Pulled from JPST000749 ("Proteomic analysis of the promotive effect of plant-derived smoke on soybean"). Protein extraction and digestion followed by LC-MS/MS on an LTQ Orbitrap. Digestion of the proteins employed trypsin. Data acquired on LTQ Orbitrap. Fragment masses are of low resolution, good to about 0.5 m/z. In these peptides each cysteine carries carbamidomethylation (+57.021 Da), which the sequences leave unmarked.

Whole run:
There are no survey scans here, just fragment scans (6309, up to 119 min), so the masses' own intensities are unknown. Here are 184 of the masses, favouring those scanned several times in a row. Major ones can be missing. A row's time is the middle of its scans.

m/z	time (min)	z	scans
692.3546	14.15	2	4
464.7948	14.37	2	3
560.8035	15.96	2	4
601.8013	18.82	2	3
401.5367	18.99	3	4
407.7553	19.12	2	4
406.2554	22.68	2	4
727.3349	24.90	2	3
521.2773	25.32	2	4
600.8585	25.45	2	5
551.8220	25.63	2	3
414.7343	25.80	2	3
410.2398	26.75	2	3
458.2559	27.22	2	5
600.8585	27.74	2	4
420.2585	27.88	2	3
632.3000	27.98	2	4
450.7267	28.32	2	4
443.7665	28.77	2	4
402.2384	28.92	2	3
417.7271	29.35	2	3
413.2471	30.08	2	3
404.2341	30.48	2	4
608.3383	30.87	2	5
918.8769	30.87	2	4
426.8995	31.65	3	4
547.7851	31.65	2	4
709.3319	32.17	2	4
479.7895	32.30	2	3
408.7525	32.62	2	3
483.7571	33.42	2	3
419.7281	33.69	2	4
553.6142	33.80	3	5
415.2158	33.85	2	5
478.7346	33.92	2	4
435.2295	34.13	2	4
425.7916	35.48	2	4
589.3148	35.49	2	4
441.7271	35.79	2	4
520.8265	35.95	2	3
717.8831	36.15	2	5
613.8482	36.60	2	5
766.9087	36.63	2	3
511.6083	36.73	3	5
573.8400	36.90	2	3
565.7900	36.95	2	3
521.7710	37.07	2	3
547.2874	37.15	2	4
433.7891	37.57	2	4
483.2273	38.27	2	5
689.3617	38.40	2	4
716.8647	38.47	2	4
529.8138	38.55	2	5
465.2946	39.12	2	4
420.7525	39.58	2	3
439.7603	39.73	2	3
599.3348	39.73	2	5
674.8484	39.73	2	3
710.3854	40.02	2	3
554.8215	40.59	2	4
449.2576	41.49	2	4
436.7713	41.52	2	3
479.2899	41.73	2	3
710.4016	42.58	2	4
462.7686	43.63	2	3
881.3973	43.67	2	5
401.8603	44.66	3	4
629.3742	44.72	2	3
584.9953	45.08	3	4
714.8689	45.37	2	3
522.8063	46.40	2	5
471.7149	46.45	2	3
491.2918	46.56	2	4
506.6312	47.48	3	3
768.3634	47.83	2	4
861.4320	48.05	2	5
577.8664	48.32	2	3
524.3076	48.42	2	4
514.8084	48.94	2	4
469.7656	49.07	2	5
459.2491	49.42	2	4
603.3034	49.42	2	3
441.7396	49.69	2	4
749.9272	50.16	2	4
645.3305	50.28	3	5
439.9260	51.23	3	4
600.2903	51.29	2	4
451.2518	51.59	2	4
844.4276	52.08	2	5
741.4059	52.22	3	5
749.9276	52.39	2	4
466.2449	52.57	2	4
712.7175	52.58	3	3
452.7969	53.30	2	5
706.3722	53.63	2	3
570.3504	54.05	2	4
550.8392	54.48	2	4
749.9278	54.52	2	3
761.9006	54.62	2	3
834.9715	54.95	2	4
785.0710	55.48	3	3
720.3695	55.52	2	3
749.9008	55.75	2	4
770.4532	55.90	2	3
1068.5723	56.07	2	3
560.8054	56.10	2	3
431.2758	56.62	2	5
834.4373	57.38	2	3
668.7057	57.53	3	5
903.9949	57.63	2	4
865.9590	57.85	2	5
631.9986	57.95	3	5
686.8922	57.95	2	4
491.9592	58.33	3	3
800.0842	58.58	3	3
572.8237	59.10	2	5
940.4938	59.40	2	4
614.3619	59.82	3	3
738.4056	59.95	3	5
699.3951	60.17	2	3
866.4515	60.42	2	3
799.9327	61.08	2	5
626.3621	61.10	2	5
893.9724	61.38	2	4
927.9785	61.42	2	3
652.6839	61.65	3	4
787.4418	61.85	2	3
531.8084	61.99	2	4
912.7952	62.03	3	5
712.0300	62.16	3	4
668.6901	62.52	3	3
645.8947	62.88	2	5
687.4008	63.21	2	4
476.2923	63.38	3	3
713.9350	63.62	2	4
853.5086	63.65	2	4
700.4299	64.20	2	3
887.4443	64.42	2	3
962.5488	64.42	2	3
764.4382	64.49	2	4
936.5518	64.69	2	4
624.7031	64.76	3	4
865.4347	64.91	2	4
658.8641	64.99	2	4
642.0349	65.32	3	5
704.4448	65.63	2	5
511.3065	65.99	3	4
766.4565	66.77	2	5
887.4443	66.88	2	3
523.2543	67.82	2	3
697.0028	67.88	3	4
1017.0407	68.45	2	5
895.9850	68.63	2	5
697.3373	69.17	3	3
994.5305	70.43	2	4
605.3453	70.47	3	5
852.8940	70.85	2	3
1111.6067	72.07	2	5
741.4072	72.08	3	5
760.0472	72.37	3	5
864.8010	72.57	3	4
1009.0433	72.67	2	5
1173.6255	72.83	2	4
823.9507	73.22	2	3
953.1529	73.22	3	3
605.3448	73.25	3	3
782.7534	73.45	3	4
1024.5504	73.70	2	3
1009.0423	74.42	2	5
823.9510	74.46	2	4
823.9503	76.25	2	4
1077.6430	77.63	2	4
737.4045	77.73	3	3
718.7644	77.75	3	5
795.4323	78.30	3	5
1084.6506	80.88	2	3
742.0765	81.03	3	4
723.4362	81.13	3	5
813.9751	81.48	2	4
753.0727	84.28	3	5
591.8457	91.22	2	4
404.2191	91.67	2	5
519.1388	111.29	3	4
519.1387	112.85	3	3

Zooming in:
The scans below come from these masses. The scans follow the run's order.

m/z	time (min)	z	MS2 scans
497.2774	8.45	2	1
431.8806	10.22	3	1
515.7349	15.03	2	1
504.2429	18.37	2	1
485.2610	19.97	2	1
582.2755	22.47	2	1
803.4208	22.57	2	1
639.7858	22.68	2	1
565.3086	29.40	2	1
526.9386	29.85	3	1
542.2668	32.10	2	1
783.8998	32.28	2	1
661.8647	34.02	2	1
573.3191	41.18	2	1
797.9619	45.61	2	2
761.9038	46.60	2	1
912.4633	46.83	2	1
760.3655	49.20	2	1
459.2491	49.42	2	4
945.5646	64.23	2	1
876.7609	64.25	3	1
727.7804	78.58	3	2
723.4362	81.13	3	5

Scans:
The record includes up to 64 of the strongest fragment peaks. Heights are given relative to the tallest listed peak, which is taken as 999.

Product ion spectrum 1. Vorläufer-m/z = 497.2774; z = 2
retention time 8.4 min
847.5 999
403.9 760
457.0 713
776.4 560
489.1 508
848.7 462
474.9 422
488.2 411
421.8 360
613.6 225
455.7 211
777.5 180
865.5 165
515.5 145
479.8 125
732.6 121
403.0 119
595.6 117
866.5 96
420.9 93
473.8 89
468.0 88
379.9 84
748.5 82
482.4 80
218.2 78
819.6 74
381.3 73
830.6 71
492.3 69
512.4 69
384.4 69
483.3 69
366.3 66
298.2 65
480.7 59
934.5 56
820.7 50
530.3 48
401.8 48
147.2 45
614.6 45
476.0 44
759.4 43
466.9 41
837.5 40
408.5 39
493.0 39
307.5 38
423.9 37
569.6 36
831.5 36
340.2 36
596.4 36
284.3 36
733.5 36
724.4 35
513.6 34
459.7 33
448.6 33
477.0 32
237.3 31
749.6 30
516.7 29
Ion assignments:
147.2  y1
218.2  y2
381.3  y3
482.4  y4
724.4  y6
837.5  y7
384.4  b3
512.4  b4
613.6  b5
776.4  b6
847.5  b7
366.3  b3-H2O
595.6  b5-H2O
759.4  b6-NH3
830.6  b7-NH3
748.5  a6
488.2  p-H2O++
614.6  b5 iso1
777.5  b6 iso1
831.5  b7-NH3 iso1
848.7  b7 iso1
Assignment: RINQTYAK (prob. 99%)

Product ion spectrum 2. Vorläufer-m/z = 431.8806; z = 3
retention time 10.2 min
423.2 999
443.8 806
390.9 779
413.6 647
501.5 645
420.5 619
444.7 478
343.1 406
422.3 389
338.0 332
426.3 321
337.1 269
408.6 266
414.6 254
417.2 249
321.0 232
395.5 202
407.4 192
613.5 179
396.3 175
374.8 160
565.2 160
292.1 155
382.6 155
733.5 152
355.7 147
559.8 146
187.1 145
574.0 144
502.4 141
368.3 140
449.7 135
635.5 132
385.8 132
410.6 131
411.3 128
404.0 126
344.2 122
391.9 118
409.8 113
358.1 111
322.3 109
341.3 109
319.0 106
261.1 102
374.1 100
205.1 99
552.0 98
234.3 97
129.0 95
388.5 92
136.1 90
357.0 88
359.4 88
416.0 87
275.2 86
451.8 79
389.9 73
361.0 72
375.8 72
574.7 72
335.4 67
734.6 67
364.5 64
Ion assignments:
395.5  y6++
443.8  y7++
501.5  y8++
292.1  b2
364.5  b6++
559.8  b9++
565.2  y4 or y9++
136.1  imm. Y
Assignment: YQDPSHRPHR at M+1 (prob. 98%)

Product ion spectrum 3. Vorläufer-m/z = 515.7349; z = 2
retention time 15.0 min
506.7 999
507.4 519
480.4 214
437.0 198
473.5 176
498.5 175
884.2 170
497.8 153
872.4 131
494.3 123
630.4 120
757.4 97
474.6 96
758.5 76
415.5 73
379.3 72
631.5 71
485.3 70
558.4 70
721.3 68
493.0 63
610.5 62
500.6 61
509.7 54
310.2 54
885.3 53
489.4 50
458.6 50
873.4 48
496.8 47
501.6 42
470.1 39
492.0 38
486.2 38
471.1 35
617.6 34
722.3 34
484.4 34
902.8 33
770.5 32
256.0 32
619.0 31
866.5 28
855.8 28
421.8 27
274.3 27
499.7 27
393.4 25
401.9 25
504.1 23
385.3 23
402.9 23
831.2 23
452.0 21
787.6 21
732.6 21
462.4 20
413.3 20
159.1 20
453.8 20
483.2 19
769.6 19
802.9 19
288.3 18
Ion assignments:
310.2  y2
473.5  y3
610.5  y4
757.4  y5
872.4  y6
437.0  y6++
480.4  y7++
159.1  b2
274.3  b3
558.4  b5
721.3  b6
884.2  b7
256.0  b3-H2O
866.5  b7-H2O
506.7  p-H2O++
722.3  b6 iso1
873.4  y6 iso1
885.3  b7 iso1
Assignment: ASDFHYYK (prob. 99%)

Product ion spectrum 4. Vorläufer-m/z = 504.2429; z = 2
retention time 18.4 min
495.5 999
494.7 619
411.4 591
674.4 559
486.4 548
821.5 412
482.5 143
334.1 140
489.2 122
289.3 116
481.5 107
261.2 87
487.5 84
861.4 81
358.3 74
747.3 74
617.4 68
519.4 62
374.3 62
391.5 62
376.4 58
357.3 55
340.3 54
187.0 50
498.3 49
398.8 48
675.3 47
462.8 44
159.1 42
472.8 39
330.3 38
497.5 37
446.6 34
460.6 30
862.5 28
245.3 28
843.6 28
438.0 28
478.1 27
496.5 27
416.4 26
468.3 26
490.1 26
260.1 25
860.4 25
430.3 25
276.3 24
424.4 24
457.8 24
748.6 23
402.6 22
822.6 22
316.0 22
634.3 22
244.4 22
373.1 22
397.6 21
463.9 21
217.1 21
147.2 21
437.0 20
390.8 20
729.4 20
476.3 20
Ion assignments:
147.2  y1
261.2  y2
374.3  y3
489.2  y4
674.4  y6
821.5  y7
411.4  y7++
187.0  b2
334.1  b3
519.4  b5
634.3  b6
747.3  b7
861.4  b8
357.3  y3-NH3
373.1  b4-H2O
729.4  b7-H2O
159.1  a2
495.5  p-H2O++
490.1  y4 iso1
675.3  y6 iso1
822.6  y7 iso1
862.5  b8 iso1
Assignment: DAFGQDINK (prob. 99%)

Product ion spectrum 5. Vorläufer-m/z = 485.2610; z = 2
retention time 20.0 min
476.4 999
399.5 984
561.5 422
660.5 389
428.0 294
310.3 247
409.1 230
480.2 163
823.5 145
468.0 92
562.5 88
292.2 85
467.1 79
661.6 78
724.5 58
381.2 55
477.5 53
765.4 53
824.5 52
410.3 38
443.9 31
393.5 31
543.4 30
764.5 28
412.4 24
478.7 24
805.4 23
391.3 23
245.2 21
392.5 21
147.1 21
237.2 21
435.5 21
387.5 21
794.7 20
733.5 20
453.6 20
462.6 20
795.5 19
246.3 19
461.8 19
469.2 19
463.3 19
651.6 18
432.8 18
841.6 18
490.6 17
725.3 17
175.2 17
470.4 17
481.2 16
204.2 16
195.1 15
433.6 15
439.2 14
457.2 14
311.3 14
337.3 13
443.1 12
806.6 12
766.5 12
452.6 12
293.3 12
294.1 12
Ion assignments:
147.1  y1
393.5  y3
561.5  y5
660.5  y6
399.5  y7++
428.0  y8++
310.3  b3
409.1  b4
480.2  b5
724.5  b7
823.5  b8
292.2  b3-H2O
391.3  b4-H2O
805.4  b8-H2O
476.4  p-H2O++
410.3  b4 iso1
481.2  b5 iso1
562.5  y5 iso1
661.6  y6 iso1
725.3  b7 iso1
806.6  b8-H2O iso1
824.5  b8 iso1
Assignment: DGHVAPFVK (prob. 99%)

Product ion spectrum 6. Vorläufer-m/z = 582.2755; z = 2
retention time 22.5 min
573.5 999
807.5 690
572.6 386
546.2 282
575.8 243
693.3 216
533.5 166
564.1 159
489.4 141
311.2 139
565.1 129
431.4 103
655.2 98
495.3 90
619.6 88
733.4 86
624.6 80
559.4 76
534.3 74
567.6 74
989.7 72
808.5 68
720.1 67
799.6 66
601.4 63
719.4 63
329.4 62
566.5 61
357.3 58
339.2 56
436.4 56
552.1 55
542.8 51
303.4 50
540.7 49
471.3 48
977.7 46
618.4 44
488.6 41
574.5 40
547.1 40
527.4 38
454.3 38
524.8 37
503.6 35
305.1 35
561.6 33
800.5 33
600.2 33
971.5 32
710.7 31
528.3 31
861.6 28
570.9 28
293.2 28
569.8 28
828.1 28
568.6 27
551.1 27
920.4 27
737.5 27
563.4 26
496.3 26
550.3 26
Ion assignments:
303.4  y3
431.4  y4
546.2  y5
693.3  y6
807.5  y7
977.7  y9
489.4  y9++
357.3  b4
471.3  b5
618.4  b6
733.4  b7
861.6  b8
339.2  b4-H2O
454.3  b5-NH3
601.4  b6-NH3
971.5  b10-H2O
329.4  a4
573.5  p-H2O++
808.5  y7 iso1
Assignment: ADGINFDQGAR (prob. 99%)

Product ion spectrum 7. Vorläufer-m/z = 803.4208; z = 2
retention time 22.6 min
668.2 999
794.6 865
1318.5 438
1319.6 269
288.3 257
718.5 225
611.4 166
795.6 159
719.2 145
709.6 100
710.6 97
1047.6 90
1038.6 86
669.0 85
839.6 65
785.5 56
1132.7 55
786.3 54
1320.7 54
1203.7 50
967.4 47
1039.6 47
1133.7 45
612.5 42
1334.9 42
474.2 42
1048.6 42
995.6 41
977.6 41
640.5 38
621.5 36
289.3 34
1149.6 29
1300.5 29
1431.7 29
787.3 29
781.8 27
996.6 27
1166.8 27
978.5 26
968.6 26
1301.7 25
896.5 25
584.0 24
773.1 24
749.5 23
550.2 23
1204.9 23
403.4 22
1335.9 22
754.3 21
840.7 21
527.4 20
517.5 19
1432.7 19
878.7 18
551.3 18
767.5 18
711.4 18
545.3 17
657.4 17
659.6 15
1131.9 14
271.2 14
Ion assignments:
288.3  y2
403.4  y3
474.2  y4
611.4  y5
839.6  y7
1038.6  y9
1166.8  y10
584.0  y10++
1334.9  y12
668.2  y12++
718.5  y13++
767.5  b8
896.5  b9
995.6  b10
1132.7  b11
1203.7  b12
1318.5  b13
1431.7  b14
1149.6  y10-NH3
709.6  y13-H2O++
621.5  b7-H2O
749.5  b8-H2O
977.6  b10-H2O
794.6  p-H2O++
612.5  y5 iso1
840.7  y7 iso1
996.6  b10 iso1
1039.6  y9 iso1
1133.7  b11 iso1
1204.9  b12 iso1
1319.6  b13 iso1
1335.9  y12 iso1
1432.7  b14 iso1
Assignment: VATPAQAQEVHADLR (prob. 99%)

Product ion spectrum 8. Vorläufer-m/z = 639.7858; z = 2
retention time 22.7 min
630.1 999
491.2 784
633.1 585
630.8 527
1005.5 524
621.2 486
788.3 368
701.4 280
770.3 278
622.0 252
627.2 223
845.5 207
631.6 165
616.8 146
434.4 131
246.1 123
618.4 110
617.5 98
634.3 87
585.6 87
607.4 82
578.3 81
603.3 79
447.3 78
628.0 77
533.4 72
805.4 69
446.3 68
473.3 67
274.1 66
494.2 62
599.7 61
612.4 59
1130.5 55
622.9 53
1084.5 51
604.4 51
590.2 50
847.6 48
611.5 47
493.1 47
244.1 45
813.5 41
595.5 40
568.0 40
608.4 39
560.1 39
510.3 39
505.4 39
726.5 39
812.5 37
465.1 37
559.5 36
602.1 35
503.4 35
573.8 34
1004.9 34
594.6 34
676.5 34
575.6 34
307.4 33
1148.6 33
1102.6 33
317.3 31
Ion assignments:
701.4  y6
845.5  y8
1005.5  y9
503.4  y9++
274.1  b2
434.4  b3
578.3  b5
246.1  a2
491.2  b4 or y4
770.3  b7-H2O or y7-H2O
788.3  y7 or b7
630.8  p-H2O++
Assignment: CLCGSPLPSCK (prob. 99%)

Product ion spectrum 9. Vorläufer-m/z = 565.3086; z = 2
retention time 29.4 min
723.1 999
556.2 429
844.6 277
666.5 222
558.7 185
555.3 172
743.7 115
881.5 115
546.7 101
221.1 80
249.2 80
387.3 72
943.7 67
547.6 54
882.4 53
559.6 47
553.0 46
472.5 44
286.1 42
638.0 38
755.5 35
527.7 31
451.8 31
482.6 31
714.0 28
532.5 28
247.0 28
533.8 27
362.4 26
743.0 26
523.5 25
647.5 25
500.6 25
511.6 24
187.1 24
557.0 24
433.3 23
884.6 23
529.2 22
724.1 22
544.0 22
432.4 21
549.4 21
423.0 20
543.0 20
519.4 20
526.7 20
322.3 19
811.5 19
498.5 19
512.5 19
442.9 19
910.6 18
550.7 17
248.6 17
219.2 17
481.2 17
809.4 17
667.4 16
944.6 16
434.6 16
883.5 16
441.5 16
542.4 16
Ion assignments:
432.4  y4
743.7  y7
844.6  y8
943.7  y9
472.5  y9++
187.1  b2
286.1  b3
387.3  b4
556.2  p-H2O++
944.6  y9 iso1
Assignment: DAVTPDVLATK (prob. 98%)

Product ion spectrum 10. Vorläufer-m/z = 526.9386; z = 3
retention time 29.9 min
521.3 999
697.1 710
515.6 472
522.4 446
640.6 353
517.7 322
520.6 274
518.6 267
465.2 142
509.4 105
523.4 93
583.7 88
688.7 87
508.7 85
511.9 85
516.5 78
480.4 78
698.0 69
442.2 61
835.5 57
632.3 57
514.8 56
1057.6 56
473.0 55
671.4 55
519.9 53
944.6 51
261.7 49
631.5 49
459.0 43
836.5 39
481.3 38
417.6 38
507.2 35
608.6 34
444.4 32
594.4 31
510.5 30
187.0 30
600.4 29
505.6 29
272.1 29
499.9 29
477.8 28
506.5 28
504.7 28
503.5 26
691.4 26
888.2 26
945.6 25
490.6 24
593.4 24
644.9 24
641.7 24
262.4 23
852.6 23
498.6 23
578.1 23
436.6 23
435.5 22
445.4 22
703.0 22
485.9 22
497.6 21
Ion assignments:
583.7  y9++
640.6  y10++
697.1  y11++
465.2  y11+++
187.0  b2
515.6  b5
944.6  b8
473.0  b8++
1057.6  b9
703.0  b12++
520.6  b9-H2O++
272.1  a3
521.3  p-H2O+++
516.5  b5 iso1
945.6  b8 iso1
Assignment: GEINTEHYLPIHR (prob. 99%)

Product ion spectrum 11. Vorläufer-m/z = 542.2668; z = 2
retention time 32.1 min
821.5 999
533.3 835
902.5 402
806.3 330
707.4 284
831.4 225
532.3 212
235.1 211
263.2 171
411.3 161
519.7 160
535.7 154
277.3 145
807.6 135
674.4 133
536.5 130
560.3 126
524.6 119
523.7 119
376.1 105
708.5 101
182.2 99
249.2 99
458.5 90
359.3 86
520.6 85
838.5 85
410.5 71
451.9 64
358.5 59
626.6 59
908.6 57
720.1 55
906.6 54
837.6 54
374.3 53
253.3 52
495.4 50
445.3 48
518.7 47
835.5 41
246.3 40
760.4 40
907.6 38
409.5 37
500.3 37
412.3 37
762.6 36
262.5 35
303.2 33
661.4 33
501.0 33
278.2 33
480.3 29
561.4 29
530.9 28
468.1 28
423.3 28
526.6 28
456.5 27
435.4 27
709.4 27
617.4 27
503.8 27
Ion assignments:
182.2  y1
423.3  y4
560.3  y5
617.4  y6
674.4  y7
821.5  y8
411.3  y8++
263.2  b2
661.4  b6
760.4  b7
831.4  b8
902.5  b9
235.1  y2-H2O or a2
533.3  p-H2O++
561.4  y5 iso1
Assignment: YVFGGHVAAY (prob. 99%)

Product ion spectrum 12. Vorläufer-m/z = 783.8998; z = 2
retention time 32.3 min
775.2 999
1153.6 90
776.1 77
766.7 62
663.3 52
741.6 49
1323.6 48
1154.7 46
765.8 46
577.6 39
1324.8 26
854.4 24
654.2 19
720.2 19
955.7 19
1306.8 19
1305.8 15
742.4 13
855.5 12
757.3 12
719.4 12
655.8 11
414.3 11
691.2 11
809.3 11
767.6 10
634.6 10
Ion assignments:
741.6  y6
854.4  y7
1153.6  y10
577.6  y10++
663.3  y12++
1323.6  b12
775.2  p-H2O++
742.4  y6 iso1
855.5  y7 iso1
1154.7  y10 iso1
Assignment: ELGNPTTLSSWHPK (prob. 99%)

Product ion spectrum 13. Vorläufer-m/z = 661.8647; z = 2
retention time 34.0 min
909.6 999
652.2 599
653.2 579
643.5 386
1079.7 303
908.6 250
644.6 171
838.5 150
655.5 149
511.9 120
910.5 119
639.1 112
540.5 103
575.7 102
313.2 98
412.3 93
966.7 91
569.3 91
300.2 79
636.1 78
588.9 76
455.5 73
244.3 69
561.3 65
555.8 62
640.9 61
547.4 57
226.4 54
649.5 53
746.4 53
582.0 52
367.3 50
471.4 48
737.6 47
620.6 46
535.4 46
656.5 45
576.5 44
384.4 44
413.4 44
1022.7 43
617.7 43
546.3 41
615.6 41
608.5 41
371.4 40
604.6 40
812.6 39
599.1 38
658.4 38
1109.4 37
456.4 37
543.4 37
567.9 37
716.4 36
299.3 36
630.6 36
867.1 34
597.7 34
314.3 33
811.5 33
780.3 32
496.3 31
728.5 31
Ion assignments:
543.4  y5
737.6  y7
838.5  y8
643.5  b6
540.5  y10++ or b10++
569.3  b5-NH3 or y11++
966.7  y9 or b9
1079.7  y10 or b10
644.6  b6 iso1
Assignment: WGLQTGHSVLPK (prob. 99%)

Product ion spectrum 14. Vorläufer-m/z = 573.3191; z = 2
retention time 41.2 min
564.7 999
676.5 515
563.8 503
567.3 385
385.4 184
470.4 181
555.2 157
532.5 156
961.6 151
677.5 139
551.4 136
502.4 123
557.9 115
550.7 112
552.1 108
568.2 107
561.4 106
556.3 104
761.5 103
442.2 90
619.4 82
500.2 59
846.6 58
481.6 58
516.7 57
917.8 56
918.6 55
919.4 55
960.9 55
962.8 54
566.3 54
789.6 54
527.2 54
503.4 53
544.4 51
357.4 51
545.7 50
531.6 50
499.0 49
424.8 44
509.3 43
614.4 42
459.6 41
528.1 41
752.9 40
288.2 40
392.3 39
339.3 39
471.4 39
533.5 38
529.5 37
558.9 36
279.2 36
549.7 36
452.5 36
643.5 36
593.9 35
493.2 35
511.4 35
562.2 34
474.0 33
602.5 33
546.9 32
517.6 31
Ion assignments:
385.4  y3
532.5  y4
619.4  y5
676.5  y6
789.6  y7
846.6  y8
961.6  y9
357.4  b4
470.4  b5
614.4  b7
761.5  b8
602.5  y5-NH3
339.3  b4-H2O
452.5  b5-H2O
509.3  b6-H2O
564.7  p-H2O++
471.4  b5 iso1
533.5  y4 iso1
677.5  y6 iso1
962.8  y9 iso1
Assignment: IADGLGSFPIR (prob. 99%)

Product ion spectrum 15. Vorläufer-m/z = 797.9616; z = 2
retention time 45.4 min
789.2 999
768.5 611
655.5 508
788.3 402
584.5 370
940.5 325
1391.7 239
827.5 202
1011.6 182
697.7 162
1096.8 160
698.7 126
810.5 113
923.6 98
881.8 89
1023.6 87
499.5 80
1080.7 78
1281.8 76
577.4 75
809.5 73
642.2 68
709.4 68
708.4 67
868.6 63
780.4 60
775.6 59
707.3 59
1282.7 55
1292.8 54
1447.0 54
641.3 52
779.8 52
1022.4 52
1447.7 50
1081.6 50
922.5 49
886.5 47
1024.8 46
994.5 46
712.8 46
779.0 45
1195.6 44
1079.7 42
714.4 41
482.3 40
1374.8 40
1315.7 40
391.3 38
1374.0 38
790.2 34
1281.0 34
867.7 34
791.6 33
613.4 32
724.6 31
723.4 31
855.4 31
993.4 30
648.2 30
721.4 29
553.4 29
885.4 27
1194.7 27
Ion assignments:
584.5  y6
655.5  y7
768.5  y8
881.8  y9
1096.8  y11
613.4  b6
714.4  b7
827.5  b8
940.5  b9
1011.6  b10
1391.7  b14
1079.7  y11-NH3
482.3  b5-NH3
809.5  b8-H2O
810.5  b8-NH3
922.5  b9-H2O
923.6  b9-NH3
993.4  b10-H2O
994.5  b10-NH3
1374.8  b14-NH3
789.2  p-H2O++
Assignment: AVDNVNTIIAPALVGK (prob. 99%)

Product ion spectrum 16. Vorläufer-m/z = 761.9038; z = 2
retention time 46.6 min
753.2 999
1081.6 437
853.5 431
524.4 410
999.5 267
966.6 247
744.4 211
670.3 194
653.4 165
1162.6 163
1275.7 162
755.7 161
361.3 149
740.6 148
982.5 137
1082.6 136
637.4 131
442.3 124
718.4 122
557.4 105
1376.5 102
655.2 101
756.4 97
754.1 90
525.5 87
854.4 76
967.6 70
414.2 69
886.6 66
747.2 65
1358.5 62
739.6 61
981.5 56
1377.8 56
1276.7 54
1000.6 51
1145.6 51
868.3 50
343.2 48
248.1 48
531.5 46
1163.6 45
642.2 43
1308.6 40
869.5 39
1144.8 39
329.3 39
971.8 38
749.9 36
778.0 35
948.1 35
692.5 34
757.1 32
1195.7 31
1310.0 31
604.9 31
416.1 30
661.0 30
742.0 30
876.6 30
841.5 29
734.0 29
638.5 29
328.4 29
Ion assignments:
248.1  y2
361.3  y3
524.4  y4
637.4  y5
853.5  y7
966.6  y8
1081.6  y9
655.2  y11++
329.3  b3
442.3  b4
557.4  b5
670.3  b6
886.6  b8
999.5  b9
1162.6  b10
1275.7  b11
343.2  y3-H2O
653.4  b6-NH3
981.5  b9-H2O
982.5  b9-NH3
1145.6  b10-NH3
753.2  p-H2O++
525.5  y4 iso1
638.5  y5 iso1
854.4  y7 iso1
967.6  y8 iso1
1000.6  b9 iso1
1082.6  y9 iso1
1163.6  b10 iso1
1276.7  b11 iso1
Assignment: VDNLDLSEIYLTK (prob. 99%)

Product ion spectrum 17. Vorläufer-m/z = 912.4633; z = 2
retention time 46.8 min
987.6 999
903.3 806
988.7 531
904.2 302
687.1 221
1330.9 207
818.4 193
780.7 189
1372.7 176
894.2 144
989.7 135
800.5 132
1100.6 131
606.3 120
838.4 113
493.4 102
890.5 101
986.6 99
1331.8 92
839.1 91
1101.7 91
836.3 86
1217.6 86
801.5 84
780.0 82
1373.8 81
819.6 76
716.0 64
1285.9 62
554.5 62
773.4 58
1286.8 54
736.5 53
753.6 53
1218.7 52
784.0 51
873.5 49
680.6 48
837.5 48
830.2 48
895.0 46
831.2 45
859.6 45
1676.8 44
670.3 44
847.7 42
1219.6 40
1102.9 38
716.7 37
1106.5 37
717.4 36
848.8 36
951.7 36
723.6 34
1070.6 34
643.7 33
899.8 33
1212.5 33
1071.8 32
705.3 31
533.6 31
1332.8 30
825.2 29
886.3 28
Ion assignments:
493.4  y4
606.3  y5
890.5  y7
987.6  y8
1100.6  y9
1372.7  y12
687.1  y12++
780.0  y14++
1070.6  b10
1217.6  b11
1330.9  b12
773.4  b14++
1676.8  b15
839.1  b15++
873.5  y7-NH3
705.3  b7-H2O
818.4  b8-H2O
903.3  p-H2O++
819.6  b8-H2O iso1
988.7  y8 iso1
1101.7  y9 iso1
1218.7  b11 iso1
1331.8  b12 iso1
1373.8  y12 iso1
Assignment: YTSVSGQIPHFLSQMK at M+1 (prob. 99%)

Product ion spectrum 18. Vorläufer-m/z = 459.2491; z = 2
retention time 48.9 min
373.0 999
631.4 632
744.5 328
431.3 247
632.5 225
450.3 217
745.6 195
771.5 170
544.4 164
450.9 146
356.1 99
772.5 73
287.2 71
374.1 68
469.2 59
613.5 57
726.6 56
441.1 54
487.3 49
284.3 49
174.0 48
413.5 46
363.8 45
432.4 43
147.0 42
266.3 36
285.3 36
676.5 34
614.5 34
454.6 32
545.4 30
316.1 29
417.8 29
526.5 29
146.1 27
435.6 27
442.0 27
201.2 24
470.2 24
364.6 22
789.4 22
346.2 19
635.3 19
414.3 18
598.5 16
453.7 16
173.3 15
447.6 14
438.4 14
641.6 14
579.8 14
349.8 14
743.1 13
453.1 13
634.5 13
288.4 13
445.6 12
Ion assignments:
284.3  y2
431.3  y3
544.4  y4
631.4  y5
744.5  y6
373.0  y6++
174.0  b1
287.2  b2
487.3  b4
771.5  b6
266.3  y2-H2O
613.5  y5-H2O
356.1  b3-H2O
146.1  a1
450.3  p-H2O++
432.4  y3 iso1
545.4  y4 iso1
632.5  y5 iso1
745.6  y6 iso1
772.5  b6 iso1
Assignment: (ac)-MLSIFHK (prob. 99%)

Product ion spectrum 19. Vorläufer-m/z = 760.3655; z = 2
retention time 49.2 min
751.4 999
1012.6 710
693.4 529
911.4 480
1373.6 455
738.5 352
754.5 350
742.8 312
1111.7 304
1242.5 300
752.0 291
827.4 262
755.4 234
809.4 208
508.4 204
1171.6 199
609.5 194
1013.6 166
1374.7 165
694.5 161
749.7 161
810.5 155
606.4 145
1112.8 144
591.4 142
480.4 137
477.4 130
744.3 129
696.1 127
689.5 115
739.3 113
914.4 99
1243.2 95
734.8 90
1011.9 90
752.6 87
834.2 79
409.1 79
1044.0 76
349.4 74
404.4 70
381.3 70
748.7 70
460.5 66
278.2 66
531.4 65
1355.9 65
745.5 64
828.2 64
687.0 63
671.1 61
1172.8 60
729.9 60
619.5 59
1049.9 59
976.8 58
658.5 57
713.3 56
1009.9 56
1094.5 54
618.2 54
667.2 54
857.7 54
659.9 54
Ion assignments:
278.2  y2
349.4  y3
477.4  y4
606.4  y5
693.4  y6
911.4  y8
1012.6  y9
1111.7  y10
658.5  y12++
409.1  b4
508.4  b5
609.5  b6
827.4  b8
914.4  b9
1171.6  b11
1242.5  b12
1373.6  b13
1094.5  y10-NH3
591.4  b6-H2O
738.5  b7-H2O
809.4  b8-H2O
381.3  a4
480.4  a5
751.4  p-H2O++
694.5  y6 iso1
739.3  b7-H2O iso1
828.2  b8 iso1
1013.6  y9 iso1
1112.8  y10 iso1
1172.8  b11 iso1
1374.7  b13 iso1
Assignment: GFGFVTFASEQAMK (prob. 99%)

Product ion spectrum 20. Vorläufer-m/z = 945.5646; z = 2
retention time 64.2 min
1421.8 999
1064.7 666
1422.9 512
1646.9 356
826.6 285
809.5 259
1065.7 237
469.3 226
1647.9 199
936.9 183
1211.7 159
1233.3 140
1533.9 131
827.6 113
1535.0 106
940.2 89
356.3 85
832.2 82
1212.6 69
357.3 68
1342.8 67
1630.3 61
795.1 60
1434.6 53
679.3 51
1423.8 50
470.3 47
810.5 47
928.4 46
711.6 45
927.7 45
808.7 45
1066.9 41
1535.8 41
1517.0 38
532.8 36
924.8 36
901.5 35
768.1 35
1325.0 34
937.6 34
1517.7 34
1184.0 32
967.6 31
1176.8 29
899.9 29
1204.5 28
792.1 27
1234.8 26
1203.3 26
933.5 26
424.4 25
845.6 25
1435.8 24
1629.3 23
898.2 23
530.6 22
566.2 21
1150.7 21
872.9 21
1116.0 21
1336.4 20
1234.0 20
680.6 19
Ion assignments:
967.6  y9
1064.7  y10
532.8  y10++
1211.7  y11
1421.8  y13
711.6  y13++
1535.0  y14
768.1  y14++
832.2  y15++
356.3  b3
469.3  b4
566.2  b5
679.3  b6
826.6  b7
1150.7  b10
1533.9  b14
1646.9  b15
809.5  b7-NH3
936.9  p-H2O++
470.3  b4 iso1
810.5  b7-NH3 iso1
827.6  b7 iso1
1065.7  y10 iso1
1212.6  y11 iso1
1422.9  y13 iso1
1535.8  y14 iso1
1647.9  b15 iso1
Assignment: LNQLPLFPQVANVVLPK (prob. 99%)

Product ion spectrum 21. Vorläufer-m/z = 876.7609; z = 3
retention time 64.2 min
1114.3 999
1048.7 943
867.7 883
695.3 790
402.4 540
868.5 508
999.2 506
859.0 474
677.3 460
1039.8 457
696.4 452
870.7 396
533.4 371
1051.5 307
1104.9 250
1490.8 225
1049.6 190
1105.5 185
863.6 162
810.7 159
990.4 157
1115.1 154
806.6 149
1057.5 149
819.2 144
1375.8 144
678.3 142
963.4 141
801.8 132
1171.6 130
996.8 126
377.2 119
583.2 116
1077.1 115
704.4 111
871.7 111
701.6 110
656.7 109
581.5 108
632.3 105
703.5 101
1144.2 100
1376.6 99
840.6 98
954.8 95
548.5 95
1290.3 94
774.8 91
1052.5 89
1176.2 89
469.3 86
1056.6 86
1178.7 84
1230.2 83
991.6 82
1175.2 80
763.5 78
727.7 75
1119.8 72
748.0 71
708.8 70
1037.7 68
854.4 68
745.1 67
Ion assignments:
402.4  y4
533.4  y5
632.3  y6
703.5  y7
727.7  y14++
763.5  b8
1104.9  b11
999.2  b20++
1048.7  b21++
1114.3  b22++
810.7  y16-H2O++
954.8  b19-H2O++
990.4  b20-H2O++
1039.8  b21-H2O++
Assignment: VATASDAFVELADACGYALAVMPSAK (prob. 90%)

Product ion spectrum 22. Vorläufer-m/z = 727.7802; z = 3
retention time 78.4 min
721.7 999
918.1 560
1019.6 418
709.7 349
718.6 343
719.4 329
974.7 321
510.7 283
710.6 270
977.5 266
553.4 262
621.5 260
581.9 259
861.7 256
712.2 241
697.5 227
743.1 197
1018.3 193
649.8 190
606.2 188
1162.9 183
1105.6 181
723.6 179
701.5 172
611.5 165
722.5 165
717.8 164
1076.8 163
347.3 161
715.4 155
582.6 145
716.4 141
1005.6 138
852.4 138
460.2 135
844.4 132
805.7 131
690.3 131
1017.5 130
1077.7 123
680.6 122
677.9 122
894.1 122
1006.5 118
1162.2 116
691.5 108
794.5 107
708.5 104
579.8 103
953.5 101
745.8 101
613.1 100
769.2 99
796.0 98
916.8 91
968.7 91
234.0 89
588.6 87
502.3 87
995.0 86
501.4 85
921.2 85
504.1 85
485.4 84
Ion assignments: -
Assignment: none found

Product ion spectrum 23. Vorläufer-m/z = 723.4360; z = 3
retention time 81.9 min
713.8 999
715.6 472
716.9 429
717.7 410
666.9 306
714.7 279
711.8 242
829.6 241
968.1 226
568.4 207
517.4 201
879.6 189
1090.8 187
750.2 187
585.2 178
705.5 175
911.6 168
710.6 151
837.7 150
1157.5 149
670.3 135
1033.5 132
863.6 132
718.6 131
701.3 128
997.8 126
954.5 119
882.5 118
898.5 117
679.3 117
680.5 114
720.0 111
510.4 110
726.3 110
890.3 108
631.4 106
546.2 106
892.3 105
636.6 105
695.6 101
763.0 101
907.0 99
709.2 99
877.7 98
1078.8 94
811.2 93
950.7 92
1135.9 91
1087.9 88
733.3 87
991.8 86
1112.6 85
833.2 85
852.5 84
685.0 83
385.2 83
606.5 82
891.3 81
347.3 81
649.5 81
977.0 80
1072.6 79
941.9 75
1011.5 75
Ion assignments:
347.3  y3
837.7  y7
1033.5  y9
1090.8  y10
546.2  y10++
750.2  y14++
670.3  b7
1078.8  b11
1135.9  b12
568.4  b12++
716.9  b15++
911.6  b18++
968.1  b19++
1011.5  b20++
1072.6  y10-H2O
Assignment: ALGVDTIPVLVGPVTYLLLSK (prob. 90%)

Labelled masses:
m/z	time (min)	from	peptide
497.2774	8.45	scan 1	RINQTYAK
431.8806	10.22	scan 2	YQDPSHRPHR at M+1
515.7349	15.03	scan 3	ASDFHYYK
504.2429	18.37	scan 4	DAFGQDINK
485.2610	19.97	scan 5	DGHVAPFVK
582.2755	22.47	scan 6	ADGINFDQGAR
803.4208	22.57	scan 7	VATPAQAQEVHADLR
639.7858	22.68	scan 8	CLCGSPLPSCK
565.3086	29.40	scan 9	DAVTPDVLATK
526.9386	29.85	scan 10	GEINTEHYLPIHR
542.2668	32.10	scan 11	YVFGGHVAAY
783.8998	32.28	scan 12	ELGNPTTLSSWHPK
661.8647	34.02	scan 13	WGLQTGHSVLPK
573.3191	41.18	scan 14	IADGLGSFPIR
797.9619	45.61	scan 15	AVDNVNTIIAPALVGK
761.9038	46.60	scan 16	VDNLDLSEIYLTK
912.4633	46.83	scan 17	YTSVSGQIPHFLSQMK at M+1
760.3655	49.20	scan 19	GFGFVTFASEQAMK
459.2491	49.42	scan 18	(ac)-MLSIFHK
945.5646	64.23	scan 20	LNQLPLFPQVANVVLPK
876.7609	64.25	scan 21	VATASDAFVELADACGYALAVMPSAK
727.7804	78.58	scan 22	no label
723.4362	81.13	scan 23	ALGVDTIPVLVGPVTYLLLSK